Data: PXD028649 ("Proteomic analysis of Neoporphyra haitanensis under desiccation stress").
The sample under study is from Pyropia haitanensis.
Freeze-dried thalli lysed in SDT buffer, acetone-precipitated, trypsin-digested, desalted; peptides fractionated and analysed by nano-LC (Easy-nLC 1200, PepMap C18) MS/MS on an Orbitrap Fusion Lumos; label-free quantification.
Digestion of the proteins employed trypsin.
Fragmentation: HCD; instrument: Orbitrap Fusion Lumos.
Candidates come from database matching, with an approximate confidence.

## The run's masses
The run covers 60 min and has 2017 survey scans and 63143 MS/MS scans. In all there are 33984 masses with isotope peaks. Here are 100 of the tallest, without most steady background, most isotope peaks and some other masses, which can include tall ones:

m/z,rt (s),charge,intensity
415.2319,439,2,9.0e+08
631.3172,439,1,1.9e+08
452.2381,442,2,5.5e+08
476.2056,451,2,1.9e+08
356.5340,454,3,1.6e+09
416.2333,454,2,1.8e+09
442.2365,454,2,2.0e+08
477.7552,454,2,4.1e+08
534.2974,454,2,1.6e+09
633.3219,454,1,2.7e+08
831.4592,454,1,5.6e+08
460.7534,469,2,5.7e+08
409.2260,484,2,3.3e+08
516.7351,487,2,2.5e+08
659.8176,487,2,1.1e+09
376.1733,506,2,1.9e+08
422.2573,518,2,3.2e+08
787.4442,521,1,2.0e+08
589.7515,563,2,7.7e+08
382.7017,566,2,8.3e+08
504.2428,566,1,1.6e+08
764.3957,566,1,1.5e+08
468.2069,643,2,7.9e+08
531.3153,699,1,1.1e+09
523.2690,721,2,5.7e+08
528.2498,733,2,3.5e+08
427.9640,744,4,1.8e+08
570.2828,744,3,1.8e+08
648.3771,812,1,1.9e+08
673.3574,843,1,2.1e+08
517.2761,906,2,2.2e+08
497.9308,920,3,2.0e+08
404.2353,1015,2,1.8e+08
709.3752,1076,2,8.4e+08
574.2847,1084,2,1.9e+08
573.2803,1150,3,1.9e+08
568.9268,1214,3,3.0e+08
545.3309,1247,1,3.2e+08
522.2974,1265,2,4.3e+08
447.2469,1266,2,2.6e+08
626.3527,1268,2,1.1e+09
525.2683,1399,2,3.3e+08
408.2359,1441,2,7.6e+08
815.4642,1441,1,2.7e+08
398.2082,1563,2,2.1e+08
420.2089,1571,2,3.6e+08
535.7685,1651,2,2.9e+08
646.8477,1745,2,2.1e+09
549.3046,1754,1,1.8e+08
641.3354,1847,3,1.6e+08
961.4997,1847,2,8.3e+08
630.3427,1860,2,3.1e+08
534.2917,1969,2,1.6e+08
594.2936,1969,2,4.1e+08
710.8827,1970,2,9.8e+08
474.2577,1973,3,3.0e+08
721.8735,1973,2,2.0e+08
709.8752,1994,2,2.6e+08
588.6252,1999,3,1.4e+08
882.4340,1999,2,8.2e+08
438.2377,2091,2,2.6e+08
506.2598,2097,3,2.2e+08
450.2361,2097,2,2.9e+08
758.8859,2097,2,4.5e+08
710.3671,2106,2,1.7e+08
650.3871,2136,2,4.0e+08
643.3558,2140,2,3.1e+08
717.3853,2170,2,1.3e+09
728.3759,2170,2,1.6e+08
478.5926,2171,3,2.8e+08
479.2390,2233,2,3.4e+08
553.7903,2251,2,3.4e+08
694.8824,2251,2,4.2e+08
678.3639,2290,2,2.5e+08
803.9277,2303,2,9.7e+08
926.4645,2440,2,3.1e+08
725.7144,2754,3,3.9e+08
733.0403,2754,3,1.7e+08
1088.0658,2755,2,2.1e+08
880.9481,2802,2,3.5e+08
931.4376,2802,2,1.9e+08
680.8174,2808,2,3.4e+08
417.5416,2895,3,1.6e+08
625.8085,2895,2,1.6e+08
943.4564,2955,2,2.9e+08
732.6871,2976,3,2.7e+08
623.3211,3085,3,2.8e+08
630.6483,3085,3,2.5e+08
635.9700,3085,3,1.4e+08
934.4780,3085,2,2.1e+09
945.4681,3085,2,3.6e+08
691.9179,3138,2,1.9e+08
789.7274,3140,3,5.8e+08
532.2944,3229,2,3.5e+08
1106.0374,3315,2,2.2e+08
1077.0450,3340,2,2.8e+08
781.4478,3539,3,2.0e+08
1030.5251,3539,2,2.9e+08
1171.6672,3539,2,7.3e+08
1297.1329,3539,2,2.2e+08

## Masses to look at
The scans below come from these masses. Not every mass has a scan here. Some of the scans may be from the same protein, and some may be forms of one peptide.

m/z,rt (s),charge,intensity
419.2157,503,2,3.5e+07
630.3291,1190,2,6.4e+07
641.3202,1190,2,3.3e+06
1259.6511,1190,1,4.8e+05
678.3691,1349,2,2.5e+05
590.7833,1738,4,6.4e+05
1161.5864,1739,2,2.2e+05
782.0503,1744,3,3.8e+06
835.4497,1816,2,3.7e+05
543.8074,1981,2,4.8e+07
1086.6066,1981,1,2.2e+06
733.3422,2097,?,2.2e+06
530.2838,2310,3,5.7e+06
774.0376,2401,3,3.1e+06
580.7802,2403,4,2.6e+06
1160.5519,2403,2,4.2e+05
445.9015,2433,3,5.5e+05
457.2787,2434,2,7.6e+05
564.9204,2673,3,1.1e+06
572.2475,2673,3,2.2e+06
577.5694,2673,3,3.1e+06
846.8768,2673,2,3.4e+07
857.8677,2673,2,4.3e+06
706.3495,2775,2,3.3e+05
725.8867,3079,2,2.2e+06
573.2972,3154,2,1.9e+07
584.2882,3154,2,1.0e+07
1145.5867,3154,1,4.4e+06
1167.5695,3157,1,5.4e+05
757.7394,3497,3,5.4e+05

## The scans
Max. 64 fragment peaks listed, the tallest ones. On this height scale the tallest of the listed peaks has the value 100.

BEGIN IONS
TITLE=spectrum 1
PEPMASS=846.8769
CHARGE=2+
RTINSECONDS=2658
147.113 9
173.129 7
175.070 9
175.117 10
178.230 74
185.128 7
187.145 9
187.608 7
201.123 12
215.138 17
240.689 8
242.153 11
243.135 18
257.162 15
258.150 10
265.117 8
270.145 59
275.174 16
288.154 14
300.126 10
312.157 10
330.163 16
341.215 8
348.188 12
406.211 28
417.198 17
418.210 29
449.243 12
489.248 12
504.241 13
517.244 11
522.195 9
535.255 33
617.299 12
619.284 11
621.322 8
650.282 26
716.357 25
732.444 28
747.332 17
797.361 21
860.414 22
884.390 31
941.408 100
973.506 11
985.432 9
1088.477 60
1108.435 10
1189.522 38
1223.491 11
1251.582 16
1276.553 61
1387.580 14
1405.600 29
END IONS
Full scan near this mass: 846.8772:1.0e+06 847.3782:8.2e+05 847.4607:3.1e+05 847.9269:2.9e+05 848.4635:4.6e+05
Ranked matches: {"SSIESTFGSFDEMQK": "very strong"}
Protein: Superoxide dismutase (J9WJR6, Pyropia haitanensis)
Marked peaks:
| m/z | ion |
|---|---|
| 147.113 | y1 |
| 275.174 | y2 |
| 406.211 | y3 |
| 535.255 | y4 |
| 650.282 | y5 |
| 797.361 | y6 |
| 884.390 | y7 |
| 941.408 | y8 |
| 1088.477 | y9 |
| 1189.522 | y10 |
| 1276.553 | y11 |
| 1405.600 | y12 |
| 175.070 | b2 |
| 288.154 | b3 |
| 417.198 | b4 |
| 257.162 | y2-H2O |
| 517.244 | y4-H2O |
| 1387.580 | y12-H2O |
| 270.145 | b3-H2O |
| 173.129 | internal SI-CO |
| 201.123 | internal SI |
| 215.138 | internal IE-CO |
| 243.135 | internal IE |

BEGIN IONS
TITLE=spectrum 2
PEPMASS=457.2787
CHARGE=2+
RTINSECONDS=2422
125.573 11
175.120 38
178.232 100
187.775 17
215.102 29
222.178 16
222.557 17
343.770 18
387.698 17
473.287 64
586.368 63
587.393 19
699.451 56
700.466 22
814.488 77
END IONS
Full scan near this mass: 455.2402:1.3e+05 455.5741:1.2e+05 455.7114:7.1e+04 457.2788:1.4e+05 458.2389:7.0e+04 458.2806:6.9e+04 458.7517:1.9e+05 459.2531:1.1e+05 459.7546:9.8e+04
Ranked matches: {"VDLLNIAR": "strong"}
Protein: Uncharacterized protein (I4F81_005483, A0ACC3BYY2, Pyropia yezoensis)
Marked peaks:
| m/z | ion |
|---|---|
| 175.120 | y1 |
| 473.287 | y4 |
| 586.368 | y5 |
| 699.451 | y6 |
| 814.488 | y7 |
| 215.102 | b2 |

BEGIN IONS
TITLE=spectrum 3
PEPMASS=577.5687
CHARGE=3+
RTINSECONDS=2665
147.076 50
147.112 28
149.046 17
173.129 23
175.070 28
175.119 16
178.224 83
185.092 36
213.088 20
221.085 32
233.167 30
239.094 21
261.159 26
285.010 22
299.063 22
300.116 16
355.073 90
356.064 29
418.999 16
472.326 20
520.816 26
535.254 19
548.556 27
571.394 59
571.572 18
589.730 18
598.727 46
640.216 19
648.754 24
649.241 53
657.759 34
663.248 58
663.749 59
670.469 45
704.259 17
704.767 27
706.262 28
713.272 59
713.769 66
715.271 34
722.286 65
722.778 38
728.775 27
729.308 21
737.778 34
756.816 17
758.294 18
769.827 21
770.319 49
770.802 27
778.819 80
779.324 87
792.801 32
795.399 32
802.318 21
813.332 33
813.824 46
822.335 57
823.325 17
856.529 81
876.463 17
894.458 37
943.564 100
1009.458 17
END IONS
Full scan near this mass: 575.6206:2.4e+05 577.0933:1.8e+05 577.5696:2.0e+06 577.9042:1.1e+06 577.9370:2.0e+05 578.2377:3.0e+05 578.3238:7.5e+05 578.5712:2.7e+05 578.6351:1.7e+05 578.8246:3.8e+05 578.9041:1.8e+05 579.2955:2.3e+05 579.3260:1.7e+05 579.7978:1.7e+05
Ranked matches: unknown

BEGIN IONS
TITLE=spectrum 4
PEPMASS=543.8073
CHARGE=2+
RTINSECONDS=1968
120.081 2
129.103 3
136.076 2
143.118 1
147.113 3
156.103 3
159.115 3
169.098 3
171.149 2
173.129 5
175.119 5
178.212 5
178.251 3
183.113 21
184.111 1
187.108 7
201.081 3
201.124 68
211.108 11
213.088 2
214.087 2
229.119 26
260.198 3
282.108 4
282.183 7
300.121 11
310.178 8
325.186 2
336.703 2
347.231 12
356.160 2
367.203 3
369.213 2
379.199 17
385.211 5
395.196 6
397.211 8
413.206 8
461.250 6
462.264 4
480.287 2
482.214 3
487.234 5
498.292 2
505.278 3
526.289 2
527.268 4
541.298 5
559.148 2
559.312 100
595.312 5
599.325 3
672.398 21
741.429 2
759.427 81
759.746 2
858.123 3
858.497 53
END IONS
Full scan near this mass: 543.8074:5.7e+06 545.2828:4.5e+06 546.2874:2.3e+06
Ranked matches: {"EVVSLPDSIK": "very strong"}
Protein: Superoxide dismutase (J9WJR6, Pyropia haitanensis)
Marked peaks:
| m/z | ion |
|---|---|
| 147.113 | y1 |
| 260.198 | y2 |
| 347.231 | y3 |
| 462.264 | y4 |
| 559.312 | y5 |
| 672.398 | y6 |
| 336.703 | y6++ |
| 759.427 | y7 |
| 858.497 | y8 |
| 229.119 | b2 |
| 129.103 | y1-H2O |
| 541.298 | y5-H2O |
| 211.108 | b2-H2O |
| 310.178 | b3-H2O |
| 397.211 | b4-H2O |
| 201.124 | a2 |
| 159.115 | internal VS-CO |
| 169.098 | internal VS-H2O |
| 187.108 | internal VS |
| 213.088 | internal PD |
| 282.108 | internal PDS-H2O |
| 300.121 | internal PDS |
| 413.206 | internal SLPD |

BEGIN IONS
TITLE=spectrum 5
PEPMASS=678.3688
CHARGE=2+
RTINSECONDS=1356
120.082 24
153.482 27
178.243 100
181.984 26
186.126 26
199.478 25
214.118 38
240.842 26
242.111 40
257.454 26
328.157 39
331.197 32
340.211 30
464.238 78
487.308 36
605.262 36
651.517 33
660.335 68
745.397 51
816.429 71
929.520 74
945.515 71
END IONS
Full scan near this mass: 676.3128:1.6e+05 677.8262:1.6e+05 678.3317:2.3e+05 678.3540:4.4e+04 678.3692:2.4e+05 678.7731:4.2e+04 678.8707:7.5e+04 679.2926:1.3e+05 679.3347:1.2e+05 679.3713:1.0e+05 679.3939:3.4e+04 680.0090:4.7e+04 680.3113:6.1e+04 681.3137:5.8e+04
Ranked matches: {"VNNVLAGENGGALK": "strong"}
Protein: Superoxide dismutase (J9WJR6, Pyropia haitanensis)
Marked peaks:
| m/z | ion |
|---|---|
| 745.397 | y8 |
| 816.429 | y9 |
| 929.520 | y10 |
| 214.118 | b2 |
| 328.157 | b3 |
| 186.126 | a2 |

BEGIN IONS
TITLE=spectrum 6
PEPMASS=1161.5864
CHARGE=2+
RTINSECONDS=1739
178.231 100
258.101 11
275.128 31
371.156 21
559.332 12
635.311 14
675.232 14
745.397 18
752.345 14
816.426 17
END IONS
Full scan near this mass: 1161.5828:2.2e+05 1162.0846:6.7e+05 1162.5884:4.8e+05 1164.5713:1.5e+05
Ranked matches: {"HHNTYVTNVNNVLAGENGGALK": "weak"}
Protein: Superoxide dismutase (J9WJR6, Pyropia haitanensis), if the peptide is right
Marked peaks:
| m/z | ion |
|---|---|
| 745.397 | y8 |
| 816.426 | y9 |
| 275.128 | b2 |
| 752.345 | b6 |
| 371.156 | b3-H2O |

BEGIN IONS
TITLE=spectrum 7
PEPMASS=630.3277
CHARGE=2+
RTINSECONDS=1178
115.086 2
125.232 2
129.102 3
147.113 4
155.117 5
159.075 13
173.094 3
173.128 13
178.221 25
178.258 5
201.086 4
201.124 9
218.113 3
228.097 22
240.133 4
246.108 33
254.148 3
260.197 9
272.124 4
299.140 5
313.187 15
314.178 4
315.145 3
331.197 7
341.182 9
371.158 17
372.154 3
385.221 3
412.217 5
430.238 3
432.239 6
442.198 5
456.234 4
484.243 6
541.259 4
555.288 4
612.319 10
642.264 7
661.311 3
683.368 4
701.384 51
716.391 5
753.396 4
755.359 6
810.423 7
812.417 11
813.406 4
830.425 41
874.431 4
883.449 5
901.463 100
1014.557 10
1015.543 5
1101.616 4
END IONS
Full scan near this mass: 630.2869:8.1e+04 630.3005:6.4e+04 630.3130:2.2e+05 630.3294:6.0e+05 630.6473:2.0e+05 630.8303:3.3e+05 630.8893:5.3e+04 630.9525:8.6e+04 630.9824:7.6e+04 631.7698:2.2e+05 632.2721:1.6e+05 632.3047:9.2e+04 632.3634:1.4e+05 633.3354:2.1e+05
Ranked matches: {"TGSIAEAPTGDLK": "strong"}
Protein: Superoxide dismutase (J9WJR6, Pyropia haitanensis)
Marked peaks:
| m/z | ion |
|---|---|
| 147.113 | y1 |
| 260.197 | y2 |
| 432.239 | y4 |
| 701.384 | y7 |
| 830.425 | y8 |
| 901.463 | y9 |
| 1014.557 | y10 |
| 159.075 | b2 |
| 246.108 | b3 |
| 430.238 | b5 |
| 129.102 | y1-H2O |
| 683.368 | y7-H2O |
| 812.417 | y8-H2O |
| 813.406 | y8-NH3 |
| 883.449 | y9-H2O |
| 228.097 | b3-H2O |
| 341.182 | b4-H2O |
| 412.217 | b5-H2O |
| 541.259 | b6-H2O |
| 218.113 | a3 |
| 173.094 | internal AE-CO |
| 173.128 | internal SI-CO |
| 201.086 | internal AE |
| 201.124 | internal SI |
| 272.124 | internal AEA |
| 371.158 | internal PTGD |
| 484.243 | internal PTGDL |

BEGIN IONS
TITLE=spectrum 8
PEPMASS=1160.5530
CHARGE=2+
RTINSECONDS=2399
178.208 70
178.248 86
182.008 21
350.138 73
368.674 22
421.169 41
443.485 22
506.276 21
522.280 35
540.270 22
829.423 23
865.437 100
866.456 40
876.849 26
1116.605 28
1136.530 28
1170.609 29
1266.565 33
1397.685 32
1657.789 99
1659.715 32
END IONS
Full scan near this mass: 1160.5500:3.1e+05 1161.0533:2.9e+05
Ranked matches: {"AYDALEPYIDSTTMNIHHTK": "strong"}
Protein: Superoxide dismutase (J9WJR6, Pyropia haitanensis)
Marked peaks:
| m/z | ion |
|---|---|
| 522.280 | y4 |
| 1397.685 | y12 |
| 1657.789 | y14 |
| 350.138 | b3 |
| 421.169 | b4 |
| 1266.565 | y11-H2O |

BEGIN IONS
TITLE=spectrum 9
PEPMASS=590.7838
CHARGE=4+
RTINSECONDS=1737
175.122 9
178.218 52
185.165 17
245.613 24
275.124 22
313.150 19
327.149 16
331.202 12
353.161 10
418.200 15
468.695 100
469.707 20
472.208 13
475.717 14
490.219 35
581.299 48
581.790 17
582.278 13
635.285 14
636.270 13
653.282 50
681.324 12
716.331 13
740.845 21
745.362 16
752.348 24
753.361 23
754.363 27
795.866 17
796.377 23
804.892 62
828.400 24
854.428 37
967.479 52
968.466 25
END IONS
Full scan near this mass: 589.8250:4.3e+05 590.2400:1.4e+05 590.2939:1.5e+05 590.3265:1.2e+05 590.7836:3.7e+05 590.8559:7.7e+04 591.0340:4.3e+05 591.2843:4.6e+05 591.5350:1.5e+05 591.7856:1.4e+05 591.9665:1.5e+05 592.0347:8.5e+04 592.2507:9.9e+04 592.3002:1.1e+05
Ranked matches: unidentified

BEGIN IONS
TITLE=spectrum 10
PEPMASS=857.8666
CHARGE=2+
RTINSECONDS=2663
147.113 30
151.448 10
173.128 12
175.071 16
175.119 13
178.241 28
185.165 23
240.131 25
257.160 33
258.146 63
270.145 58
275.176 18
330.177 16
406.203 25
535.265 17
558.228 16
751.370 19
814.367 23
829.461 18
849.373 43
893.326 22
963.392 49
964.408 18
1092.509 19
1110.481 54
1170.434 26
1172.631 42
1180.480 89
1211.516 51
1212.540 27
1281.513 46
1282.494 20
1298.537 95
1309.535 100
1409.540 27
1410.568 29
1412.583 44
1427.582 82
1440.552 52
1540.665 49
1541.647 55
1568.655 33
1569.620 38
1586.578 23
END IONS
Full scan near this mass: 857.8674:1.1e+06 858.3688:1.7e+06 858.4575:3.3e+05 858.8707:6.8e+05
Compared with scan 1, the neutral mass is about 21.98 Da heavier. Recurring here: scan 1's b2, y1, y2 and y4. Shifted by that mass: scan 1's y8 to 963.392, y10 to 1211.516, y11 to 1298.537, y12 to 1427.582.
Ranked matches: {"SSIESTFGSFDEMQK, carrying a sodium ion in place of a proton (+21.982 Da) at an undetermined site": "strong"}
Protein: Superoxide dismutase (J9WJR6, Pyropia haitanensis)
Marked peaks:
| m/z | ion |
|---|---|
| 147.113 | y1 |
| 275.176 | y2 |
| 535.265 | y4 |
| 963.392 | y8 |
| 1211.516 | y10 |
| 1298.537 | y11 |
| 1427.582 | y12 |
| 1540.665 | y13 |
| 175.071 | b2 |
| 1180.480 | b11 |
| 1309.535 | b12 |
| 1440.552 | b13 |
| 257.160 | y2-H2O |
| 258.146 | y2-NH3 |
| 1281.513 | y11-NH3 |
| 1409.540 | y12-H2O |
| 1410.568 | y12-NH3 |
| 270.145 | b3-H2O |

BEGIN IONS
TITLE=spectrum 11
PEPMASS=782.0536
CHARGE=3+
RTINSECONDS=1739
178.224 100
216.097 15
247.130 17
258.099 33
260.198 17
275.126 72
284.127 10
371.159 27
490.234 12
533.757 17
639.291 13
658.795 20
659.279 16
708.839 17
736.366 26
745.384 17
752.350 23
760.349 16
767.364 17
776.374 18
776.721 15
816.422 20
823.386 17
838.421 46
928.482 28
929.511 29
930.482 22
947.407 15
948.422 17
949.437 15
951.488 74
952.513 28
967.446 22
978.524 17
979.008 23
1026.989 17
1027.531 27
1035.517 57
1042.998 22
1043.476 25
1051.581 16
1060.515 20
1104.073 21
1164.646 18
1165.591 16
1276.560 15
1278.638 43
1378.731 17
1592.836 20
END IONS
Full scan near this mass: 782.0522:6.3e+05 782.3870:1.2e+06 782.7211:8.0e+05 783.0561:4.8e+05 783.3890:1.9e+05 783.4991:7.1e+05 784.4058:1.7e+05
Ranked matches: unidentified

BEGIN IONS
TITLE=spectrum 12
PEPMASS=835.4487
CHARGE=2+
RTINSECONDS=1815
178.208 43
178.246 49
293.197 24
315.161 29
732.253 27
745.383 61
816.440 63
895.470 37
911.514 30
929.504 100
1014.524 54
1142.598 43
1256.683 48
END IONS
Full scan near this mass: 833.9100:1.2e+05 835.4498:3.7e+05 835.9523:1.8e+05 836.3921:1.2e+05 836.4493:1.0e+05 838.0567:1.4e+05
Ranked matches: {"VTNVNNVLAGENGGALK": "strong"}
Protein: Superoxide dismutase (J9WJR6, Pyropia haitanensis)
Marked peaks:
| m/z | ion |
|---|---|
| 745.383 | y8 |
| 929.504 | y10 |
| 1142.598 | y12 |
| 1256.683 | y13 |
| 315.161 | b3 |

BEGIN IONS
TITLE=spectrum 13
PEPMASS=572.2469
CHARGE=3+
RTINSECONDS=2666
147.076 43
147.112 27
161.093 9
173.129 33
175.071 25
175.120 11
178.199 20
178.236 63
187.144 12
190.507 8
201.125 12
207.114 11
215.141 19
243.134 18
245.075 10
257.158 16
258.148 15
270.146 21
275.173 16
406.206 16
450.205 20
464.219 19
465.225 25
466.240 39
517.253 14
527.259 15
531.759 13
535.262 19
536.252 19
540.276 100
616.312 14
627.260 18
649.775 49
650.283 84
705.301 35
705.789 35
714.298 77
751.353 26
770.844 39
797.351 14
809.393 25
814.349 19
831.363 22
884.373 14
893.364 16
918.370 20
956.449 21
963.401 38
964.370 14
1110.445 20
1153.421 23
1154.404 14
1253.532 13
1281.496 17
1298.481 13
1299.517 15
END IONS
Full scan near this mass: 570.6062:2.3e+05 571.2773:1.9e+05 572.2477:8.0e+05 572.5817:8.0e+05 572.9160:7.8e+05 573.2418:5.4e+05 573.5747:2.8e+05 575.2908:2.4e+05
Ranked matches: unknown

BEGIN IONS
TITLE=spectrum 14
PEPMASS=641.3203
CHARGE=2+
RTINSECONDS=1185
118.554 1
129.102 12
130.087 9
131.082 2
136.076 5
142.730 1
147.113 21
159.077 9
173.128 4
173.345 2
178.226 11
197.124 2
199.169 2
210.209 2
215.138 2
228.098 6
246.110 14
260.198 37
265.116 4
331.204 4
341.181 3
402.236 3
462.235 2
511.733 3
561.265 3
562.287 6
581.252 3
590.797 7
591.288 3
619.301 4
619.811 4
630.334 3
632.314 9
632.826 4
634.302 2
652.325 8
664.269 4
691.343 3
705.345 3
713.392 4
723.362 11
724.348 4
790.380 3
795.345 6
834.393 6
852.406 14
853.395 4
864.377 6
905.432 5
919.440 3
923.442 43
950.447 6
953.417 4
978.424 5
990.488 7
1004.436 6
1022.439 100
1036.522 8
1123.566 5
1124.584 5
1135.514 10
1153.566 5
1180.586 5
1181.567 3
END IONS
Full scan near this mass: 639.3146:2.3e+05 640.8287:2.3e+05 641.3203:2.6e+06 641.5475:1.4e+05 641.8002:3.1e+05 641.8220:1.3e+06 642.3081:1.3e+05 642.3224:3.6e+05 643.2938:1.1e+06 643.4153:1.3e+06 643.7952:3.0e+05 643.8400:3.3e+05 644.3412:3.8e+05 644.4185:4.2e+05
Relative to scan 7, the neutral mass is about 21.99 Da heavier. Recurring here: scan 7's b2, b3, y1 and y2. Moved by the same mass: scan 7's y7 to 723.362, y8 to 852.406, y9 to 923.442, y10 to 1036.522.
Ranked matches: {"TGSIAEAPTGDLK plus a sodium ion in place of a proton (+21.982 Da), site not determined": "strong"}
Protein: Superoxide dismutase (J9WJR6, Pyropia haitanensis)
Marked peaks:
| m/z | ion |
|---|---|
| 147.113 | y1 |
| 260.198 | y2 |
| 652.325 | y6 |
| 723.362 | y7 |
| 852.406 | y8 |
| 923.442 | y9 |
| 462.235 | y9++ |
| 1036.522 | y10 |
| 1123.566 | y11 |
| 562.287 | y11++ |
| 1180.586 | y12 |
| 590.797 | y12++ |
| 159.077 | b2 |
| 246.110 | b3 |
| 1022.439 | b11 |
| 1135.514 | b12 |
| 129.102 | y1-H2O |
| 130.087 | y1-NH3 |
| 705.345 | y7-H2O |
| 834.393 | y8-H2O |
| 905.432 | y9-H2O |
| 228.098 | b3-H2O |
| 341.181 | b4-H2O |
| 1004.436 | b11-H2O |
| 131.082 | a2 |
| 632.314 | p-H2O++ |

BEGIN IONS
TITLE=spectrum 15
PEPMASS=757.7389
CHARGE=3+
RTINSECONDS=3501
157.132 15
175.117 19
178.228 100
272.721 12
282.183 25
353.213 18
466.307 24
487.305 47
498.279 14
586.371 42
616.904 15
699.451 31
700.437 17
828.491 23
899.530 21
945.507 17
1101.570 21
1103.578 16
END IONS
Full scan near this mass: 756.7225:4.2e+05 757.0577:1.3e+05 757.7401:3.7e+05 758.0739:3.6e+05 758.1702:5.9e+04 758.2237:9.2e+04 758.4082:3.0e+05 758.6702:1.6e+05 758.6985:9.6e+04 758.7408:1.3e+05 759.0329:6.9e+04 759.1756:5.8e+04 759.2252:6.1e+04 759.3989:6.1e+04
Ranked matches: {"ALPAIIADNAGYDSAELVAQLR": "strong"}
Protein: Uncharacterized protein (I4F81_005483, A0ACC3BYY2, Pyropia yezoensis)
Marked peaks:
| m/z | ion |
|---|---|
| 175.117 | y1 |
| 487.305 | y4 |
| 586.371 | y5 |
| 699.451 | y6 |
| 828.491 | y7 |
| 899.530 | y8 |
| 1101.570 | y10 |
| 282.183 | b3 |
| 353.213 | b4 |
| 466.307 | b5 |
| 157.132 | a2 |

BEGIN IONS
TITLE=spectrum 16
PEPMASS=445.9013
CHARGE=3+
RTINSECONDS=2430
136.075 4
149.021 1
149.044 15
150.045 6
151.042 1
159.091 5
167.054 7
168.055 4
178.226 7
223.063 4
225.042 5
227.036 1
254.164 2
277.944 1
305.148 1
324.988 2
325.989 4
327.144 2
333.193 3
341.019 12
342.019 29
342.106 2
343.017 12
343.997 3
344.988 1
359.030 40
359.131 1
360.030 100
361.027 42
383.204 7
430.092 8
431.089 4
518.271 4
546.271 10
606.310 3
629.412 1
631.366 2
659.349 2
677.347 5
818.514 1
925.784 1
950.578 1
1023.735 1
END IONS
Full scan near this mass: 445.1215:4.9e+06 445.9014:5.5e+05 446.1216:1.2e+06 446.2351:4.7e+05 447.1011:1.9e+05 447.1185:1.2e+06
Ranked matches: {"RPEYIASWWK": "strong"}
Protein: Superoxide dismutase (J9WJR6, Pyropia haitanensis)
Marked peaks:
| m/z | ion |
|---|---|
| 333.193 | y2 |
| 606.310 | y4 |
| 677.347 | y5 |
| 254.164 | b2 |
| 383.204 | b3 |
| 546.271 | b4 |
| 659.349 | b5 |
| 136.075 | Y immonium |
| 159.091 | W immonium |

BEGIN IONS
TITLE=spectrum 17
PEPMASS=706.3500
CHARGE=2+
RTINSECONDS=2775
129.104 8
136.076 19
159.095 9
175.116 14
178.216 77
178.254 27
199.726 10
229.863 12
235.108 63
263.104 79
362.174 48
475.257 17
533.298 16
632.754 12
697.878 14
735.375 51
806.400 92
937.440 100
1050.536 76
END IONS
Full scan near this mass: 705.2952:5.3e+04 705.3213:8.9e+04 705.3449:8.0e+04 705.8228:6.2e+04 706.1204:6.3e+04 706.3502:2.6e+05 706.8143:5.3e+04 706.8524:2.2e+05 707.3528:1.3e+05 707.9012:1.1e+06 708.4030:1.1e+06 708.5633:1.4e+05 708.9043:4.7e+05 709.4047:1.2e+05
Ranked matches: {"DFVLMASDVTSAR": "very strong"}
Protein: Uncharacterized protein (I4F81_000532, A0ACC3BJ17, Pyropia yezoensis)
Marked peaks:
| m/z | ion |
|---|---|
| 175.116 | y1 |
| 533.298 | y5 |
| 735.375 | y7 |
| 806.400 | y8 |
| 937.440 | y9 |
| 1050.536 | y10 |
| 263.104 | b2 |
| 362.174 | b3 |
| 475.257 | b4 |
| 235.108 | a2 |

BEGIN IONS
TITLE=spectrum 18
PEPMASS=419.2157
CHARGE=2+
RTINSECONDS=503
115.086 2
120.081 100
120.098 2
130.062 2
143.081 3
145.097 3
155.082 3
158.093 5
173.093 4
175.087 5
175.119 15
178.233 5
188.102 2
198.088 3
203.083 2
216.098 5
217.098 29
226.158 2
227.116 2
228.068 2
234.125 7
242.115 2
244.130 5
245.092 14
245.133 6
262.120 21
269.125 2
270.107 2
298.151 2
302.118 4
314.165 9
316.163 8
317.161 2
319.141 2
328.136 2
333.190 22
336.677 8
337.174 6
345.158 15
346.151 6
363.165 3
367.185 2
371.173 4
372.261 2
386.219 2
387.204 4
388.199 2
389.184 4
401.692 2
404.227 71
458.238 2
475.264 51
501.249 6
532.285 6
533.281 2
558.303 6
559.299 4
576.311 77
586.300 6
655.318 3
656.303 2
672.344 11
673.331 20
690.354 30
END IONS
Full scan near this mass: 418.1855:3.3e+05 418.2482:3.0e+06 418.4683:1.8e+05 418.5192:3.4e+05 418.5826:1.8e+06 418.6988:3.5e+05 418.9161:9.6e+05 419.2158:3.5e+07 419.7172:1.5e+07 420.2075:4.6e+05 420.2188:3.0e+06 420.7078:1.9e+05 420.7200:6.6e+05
Ranked matches: {"FNTAAASR": "very strong"}
Protein: Superoxide dismutase (J9WJR6, Pyropia haitanensis)
Marked peaks:
| m/z | ion |
|---|---|
| 175.119 | y1 |
| 333.190 | y3 |
| 404.227 | y4 |
| 475.264 | y5 |
| 576.311 | y6 |
| 690.354 | y7 |
| 262.120 | b2 |
| 363.165 | b3 |
| 158.093 | y1-NH3 |
| 316.163 | y3-NH3 |
| 386.219 | y4-H2O |
| 387.204 | y4-NH3 |
| 458.238 | y5-NH3 |
| 558.303 | y6-H2O |
| 672.344 | y7-H2O |
| 673.331 | y7-NH3 |
| 336.677 | y7-H2O++ |
| 245.092 | b2-NH3 |
| 345.158 | b3-H2O |
| 234.125 | a2 |
| 115.086 | internal AA-CO |
| 143.081 | internal AA |
| 145.097 | internal TA-CO |
| 155.082 | internal TA-H2O |
| 173.093 | internal TA |
| 188.102 | internal NT-CO |
| 198.088 | internal NT-H2O |
| 216.098 | internal NT |
| 244.130 | internal TAA |
| 120.081 | F immonium |

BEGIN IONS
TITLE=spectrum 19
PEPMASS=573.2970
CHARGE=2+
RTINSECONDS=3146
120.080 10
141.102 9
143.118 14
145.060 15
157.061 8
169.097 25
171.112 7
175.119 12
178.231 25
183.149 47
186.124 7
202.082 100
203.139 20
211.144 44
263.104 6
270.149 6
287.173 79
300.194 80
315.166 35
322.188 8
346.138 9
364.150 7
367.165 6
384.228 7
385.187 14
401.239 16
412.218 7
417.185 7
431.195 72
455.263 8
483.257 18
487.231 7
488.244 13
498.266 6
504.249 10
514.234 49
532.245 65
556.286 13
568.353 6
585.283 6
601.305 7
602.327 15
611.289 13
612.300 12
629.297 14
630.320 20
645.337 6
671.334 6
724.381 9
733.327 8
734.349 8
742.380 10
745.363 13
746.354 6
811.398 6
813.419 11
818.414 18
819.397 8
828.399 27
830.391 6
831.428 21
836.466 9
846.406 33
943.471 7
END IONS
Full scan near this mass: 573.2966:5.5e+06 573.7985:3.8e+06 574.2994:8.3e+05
Ranked matches: {"SGGLPAFDTPLA": "very strong"}
Protein: Superoxide dismutase (J9WJR6, Pyropia haitanensis)
Marked peaks:
| m/z | ion |
|---|---|
| 203.139 | y2 |
| 300.194 | y3 |
| 401.239 | y4 |
| 831.428 | y8 |
| 145.060 | b2 |
| 202.082 | b3 |
| 315.166 | b4 |
| 412.218 | b5 |
| 483.257 | b6 |
| 630.320 | b7 |
| 745.363 | b8 |
| 846.406 | b9 |
| 813.419 | y8-H2O |
| 828.399 | b9-H2O |
| 287.173 | a4 |
| 455.263 | a6 |
| 602.327 | a7 |
| 346.138 | internal FDT-H2O |
| 364.150 | internal FDT |
| 431.195 | internal PAFD |
| 629.297 | internal PAFDTP |
| 120.080 | F immonium |

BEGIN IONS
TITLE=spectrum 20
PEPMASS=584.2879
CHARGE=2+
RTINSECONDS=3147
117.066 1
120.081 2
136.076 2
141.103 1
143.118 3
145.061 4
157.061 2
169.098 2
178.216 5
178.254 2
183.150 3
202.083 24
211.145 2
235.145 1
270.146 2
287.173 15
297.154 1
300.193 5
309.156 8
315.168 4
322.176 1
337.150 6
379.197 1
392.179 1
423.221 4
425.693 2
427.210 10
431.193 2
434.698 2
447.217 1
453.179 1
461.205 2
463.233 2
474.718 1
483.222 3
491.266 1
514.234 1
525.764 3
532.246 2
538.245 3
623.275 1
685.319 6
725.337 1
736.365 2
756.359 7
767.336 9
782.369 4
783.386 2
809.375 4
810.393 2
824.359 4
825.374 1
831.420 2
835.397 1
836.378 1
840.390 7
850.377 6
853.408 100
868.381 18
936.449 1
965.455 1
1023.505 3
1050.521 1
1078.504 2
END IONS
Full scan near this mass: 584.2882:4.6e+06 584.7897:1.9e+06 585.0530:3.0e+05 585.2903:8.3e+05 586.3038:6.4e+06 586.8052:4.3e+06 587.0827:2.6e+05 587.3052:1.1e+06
Relative to scan 19, this peptide measures about 21.98 Da heavier. Recurring here: scan 19's b2, b3, b4 and y3. Moved by the same mass: that scan's b8 to 767.336, b9 to 868.381, y8 to 853.408.
Ranked matches: {"SGGLPAFDTPLA with a sodium ion in place of a proton (+21.982 Da); the site is not settled": "strong"}
Protein: Superoxide dismutase (J9WJR6, Pyropia haitanensis)
Marked peaks:
| m/z | ion |
|---|---|
| 300.193 | y3 |
| 538.245 | y5 |
| 685.319 | y6 |
| 756.359 | y7 |
| 853.408 | y8 |
| 1023.505 | y10 |
| 145.061 | b2 |
| 202.083 | b3 |
| 315.168 | b4 |
| 767.336 | b8 |
| 868.381 | b9 |
| 835.397 | y8-H2O |
| 297.154 | b4-H2O |
| 850.377 | b9-H2O |
| 117.066 | a2 |
| 287.173 | a4 |
| 840.390 | a9 |
| 141.103 | internal PA-CO |
| 169.098 | internal PA |
| 183.150 | internal LP-CO |
| 211.145 | internal LP |
| 453.179 | internal PAFD[Cation:Na] |
| 120.081 | F immonium |

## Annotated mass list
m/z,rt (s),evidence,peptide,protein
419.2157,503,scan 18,FNTAAASR,Superoxide dismutase (J9WJR6)
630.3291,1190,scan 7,TGSIAEAPTGDLK,Superoxide dismutase (J9WJR6)
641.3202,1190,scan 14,TGSIAEAPTGDLK + a sodium ion in place of a proton (+21.982 Da) (site open),Superoxide dismutase (J9WJR6)
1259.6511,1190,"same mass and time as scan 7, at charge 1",TGSIAEAPTGDLK,Superoxide dismutase (J9WJR6)
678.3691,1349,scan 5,VNNVLAGENGGALK,Superoxide dismutase (J9WJR6)
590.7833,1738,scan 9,unlabelled,-
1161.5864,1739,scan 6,HHNTYVTNVNNVLAGENGGALK (uncertain),"Superoxide dismutase (J9WJR6), if the peptide is right"
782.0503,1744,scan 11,unlabelled,-
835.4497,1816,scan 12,VTNVNNVLAGENGGALK,Superoxide dismutase (J9WJR6)
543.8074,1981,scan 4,EVVSLPDSIK,Superoxide dismutase (J9WJR6)
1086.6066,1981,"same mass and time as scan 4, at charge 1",EVVSLPDSIK,Superoxide dismutase (J9WJR6)
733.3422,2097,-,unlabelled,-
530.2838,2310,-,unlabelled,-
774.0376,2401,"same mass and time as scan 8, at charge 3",AYDALEPYIDSTTMNIHHTK,Superoxide dismutase (J9WJR6)
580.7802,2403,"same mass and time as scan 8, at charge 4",AYDALEPYIDSTTMNIHHTK,Superoxide dismutase (J9WJR6)
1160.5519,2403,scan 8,AYDALEPYIDSTTMNIHHTK,Superoxide dismutase (J9WJR6)
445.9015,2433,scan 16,RPEYIASWWK,Superoxide dismutase (J9WJR6)
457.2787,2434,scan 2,VDLLNIAR,Uncharacterized protein (A0ACC3BYY2)
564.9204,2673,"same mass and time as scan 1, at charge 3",SSIESTFGSFDEMQK,Superoxide dismutase (J9WJR6)
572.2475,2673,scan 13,unlabelled,-
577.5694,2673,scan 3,unlabelled,-
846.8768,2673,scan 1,SSIESTFGSFDEMQK,Superoxide dismutase (J9WJR6)
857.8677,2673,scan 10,SSIESTFGSFDEMQK with a sodium ion in place of a proton (+21.982 Da) (unlocalised),Superoxide dismutase (J9WJR6)
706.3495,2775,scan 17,DFVLMASDVTSAR,Uncharacterized protein (A0ACC3BJ17)
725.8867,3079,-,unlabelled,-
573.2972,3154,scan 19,SGGLPAFDTPLA,Superoxide dismutase (J9WJR6)
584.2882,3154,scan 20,"SGGLPAFDTPLA, carrying a sodium ion in place of a proton (+21.982 Da) at an undetermined site",Superoxide dismutase (J9WJR6)
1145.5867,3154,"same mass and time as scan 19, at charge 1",SGGLPAFDTPLA,Superoxide dismutase (J9WJR6)
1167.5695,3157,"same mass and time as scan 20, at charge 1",SGGLPAFDTPLA with a sodium ion in place of a proton (+21.982 Da) (unlocalised),Superoxide dismutase (J9WJR6)
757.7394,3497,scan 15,ALPAIIADNAGYDSAELVAQLR,Uncharacterized protein (A0ACC3BYY2)

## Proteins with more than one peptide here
- Scans 1, 4, 5, 7, 8, 10, 12, 14, 16, 18, 19 and 20: 9 peptides of Superoxide dismutase (J9WJR6, Pyropia haitanensis). These scans cover residues 11-30, 36-52, 62-71, 94-121, 123-130, 188-197 and 213-224 of its 224 residues. Scan 6 may belong here too.
- Scans 2 and 15: 2 peptides of Uncharacterized protein (I4F81_005483, A0ACC3BYY2, Pyropia yezoensis). These scans cover residues 166-173 and 454-475 of its 544 residues.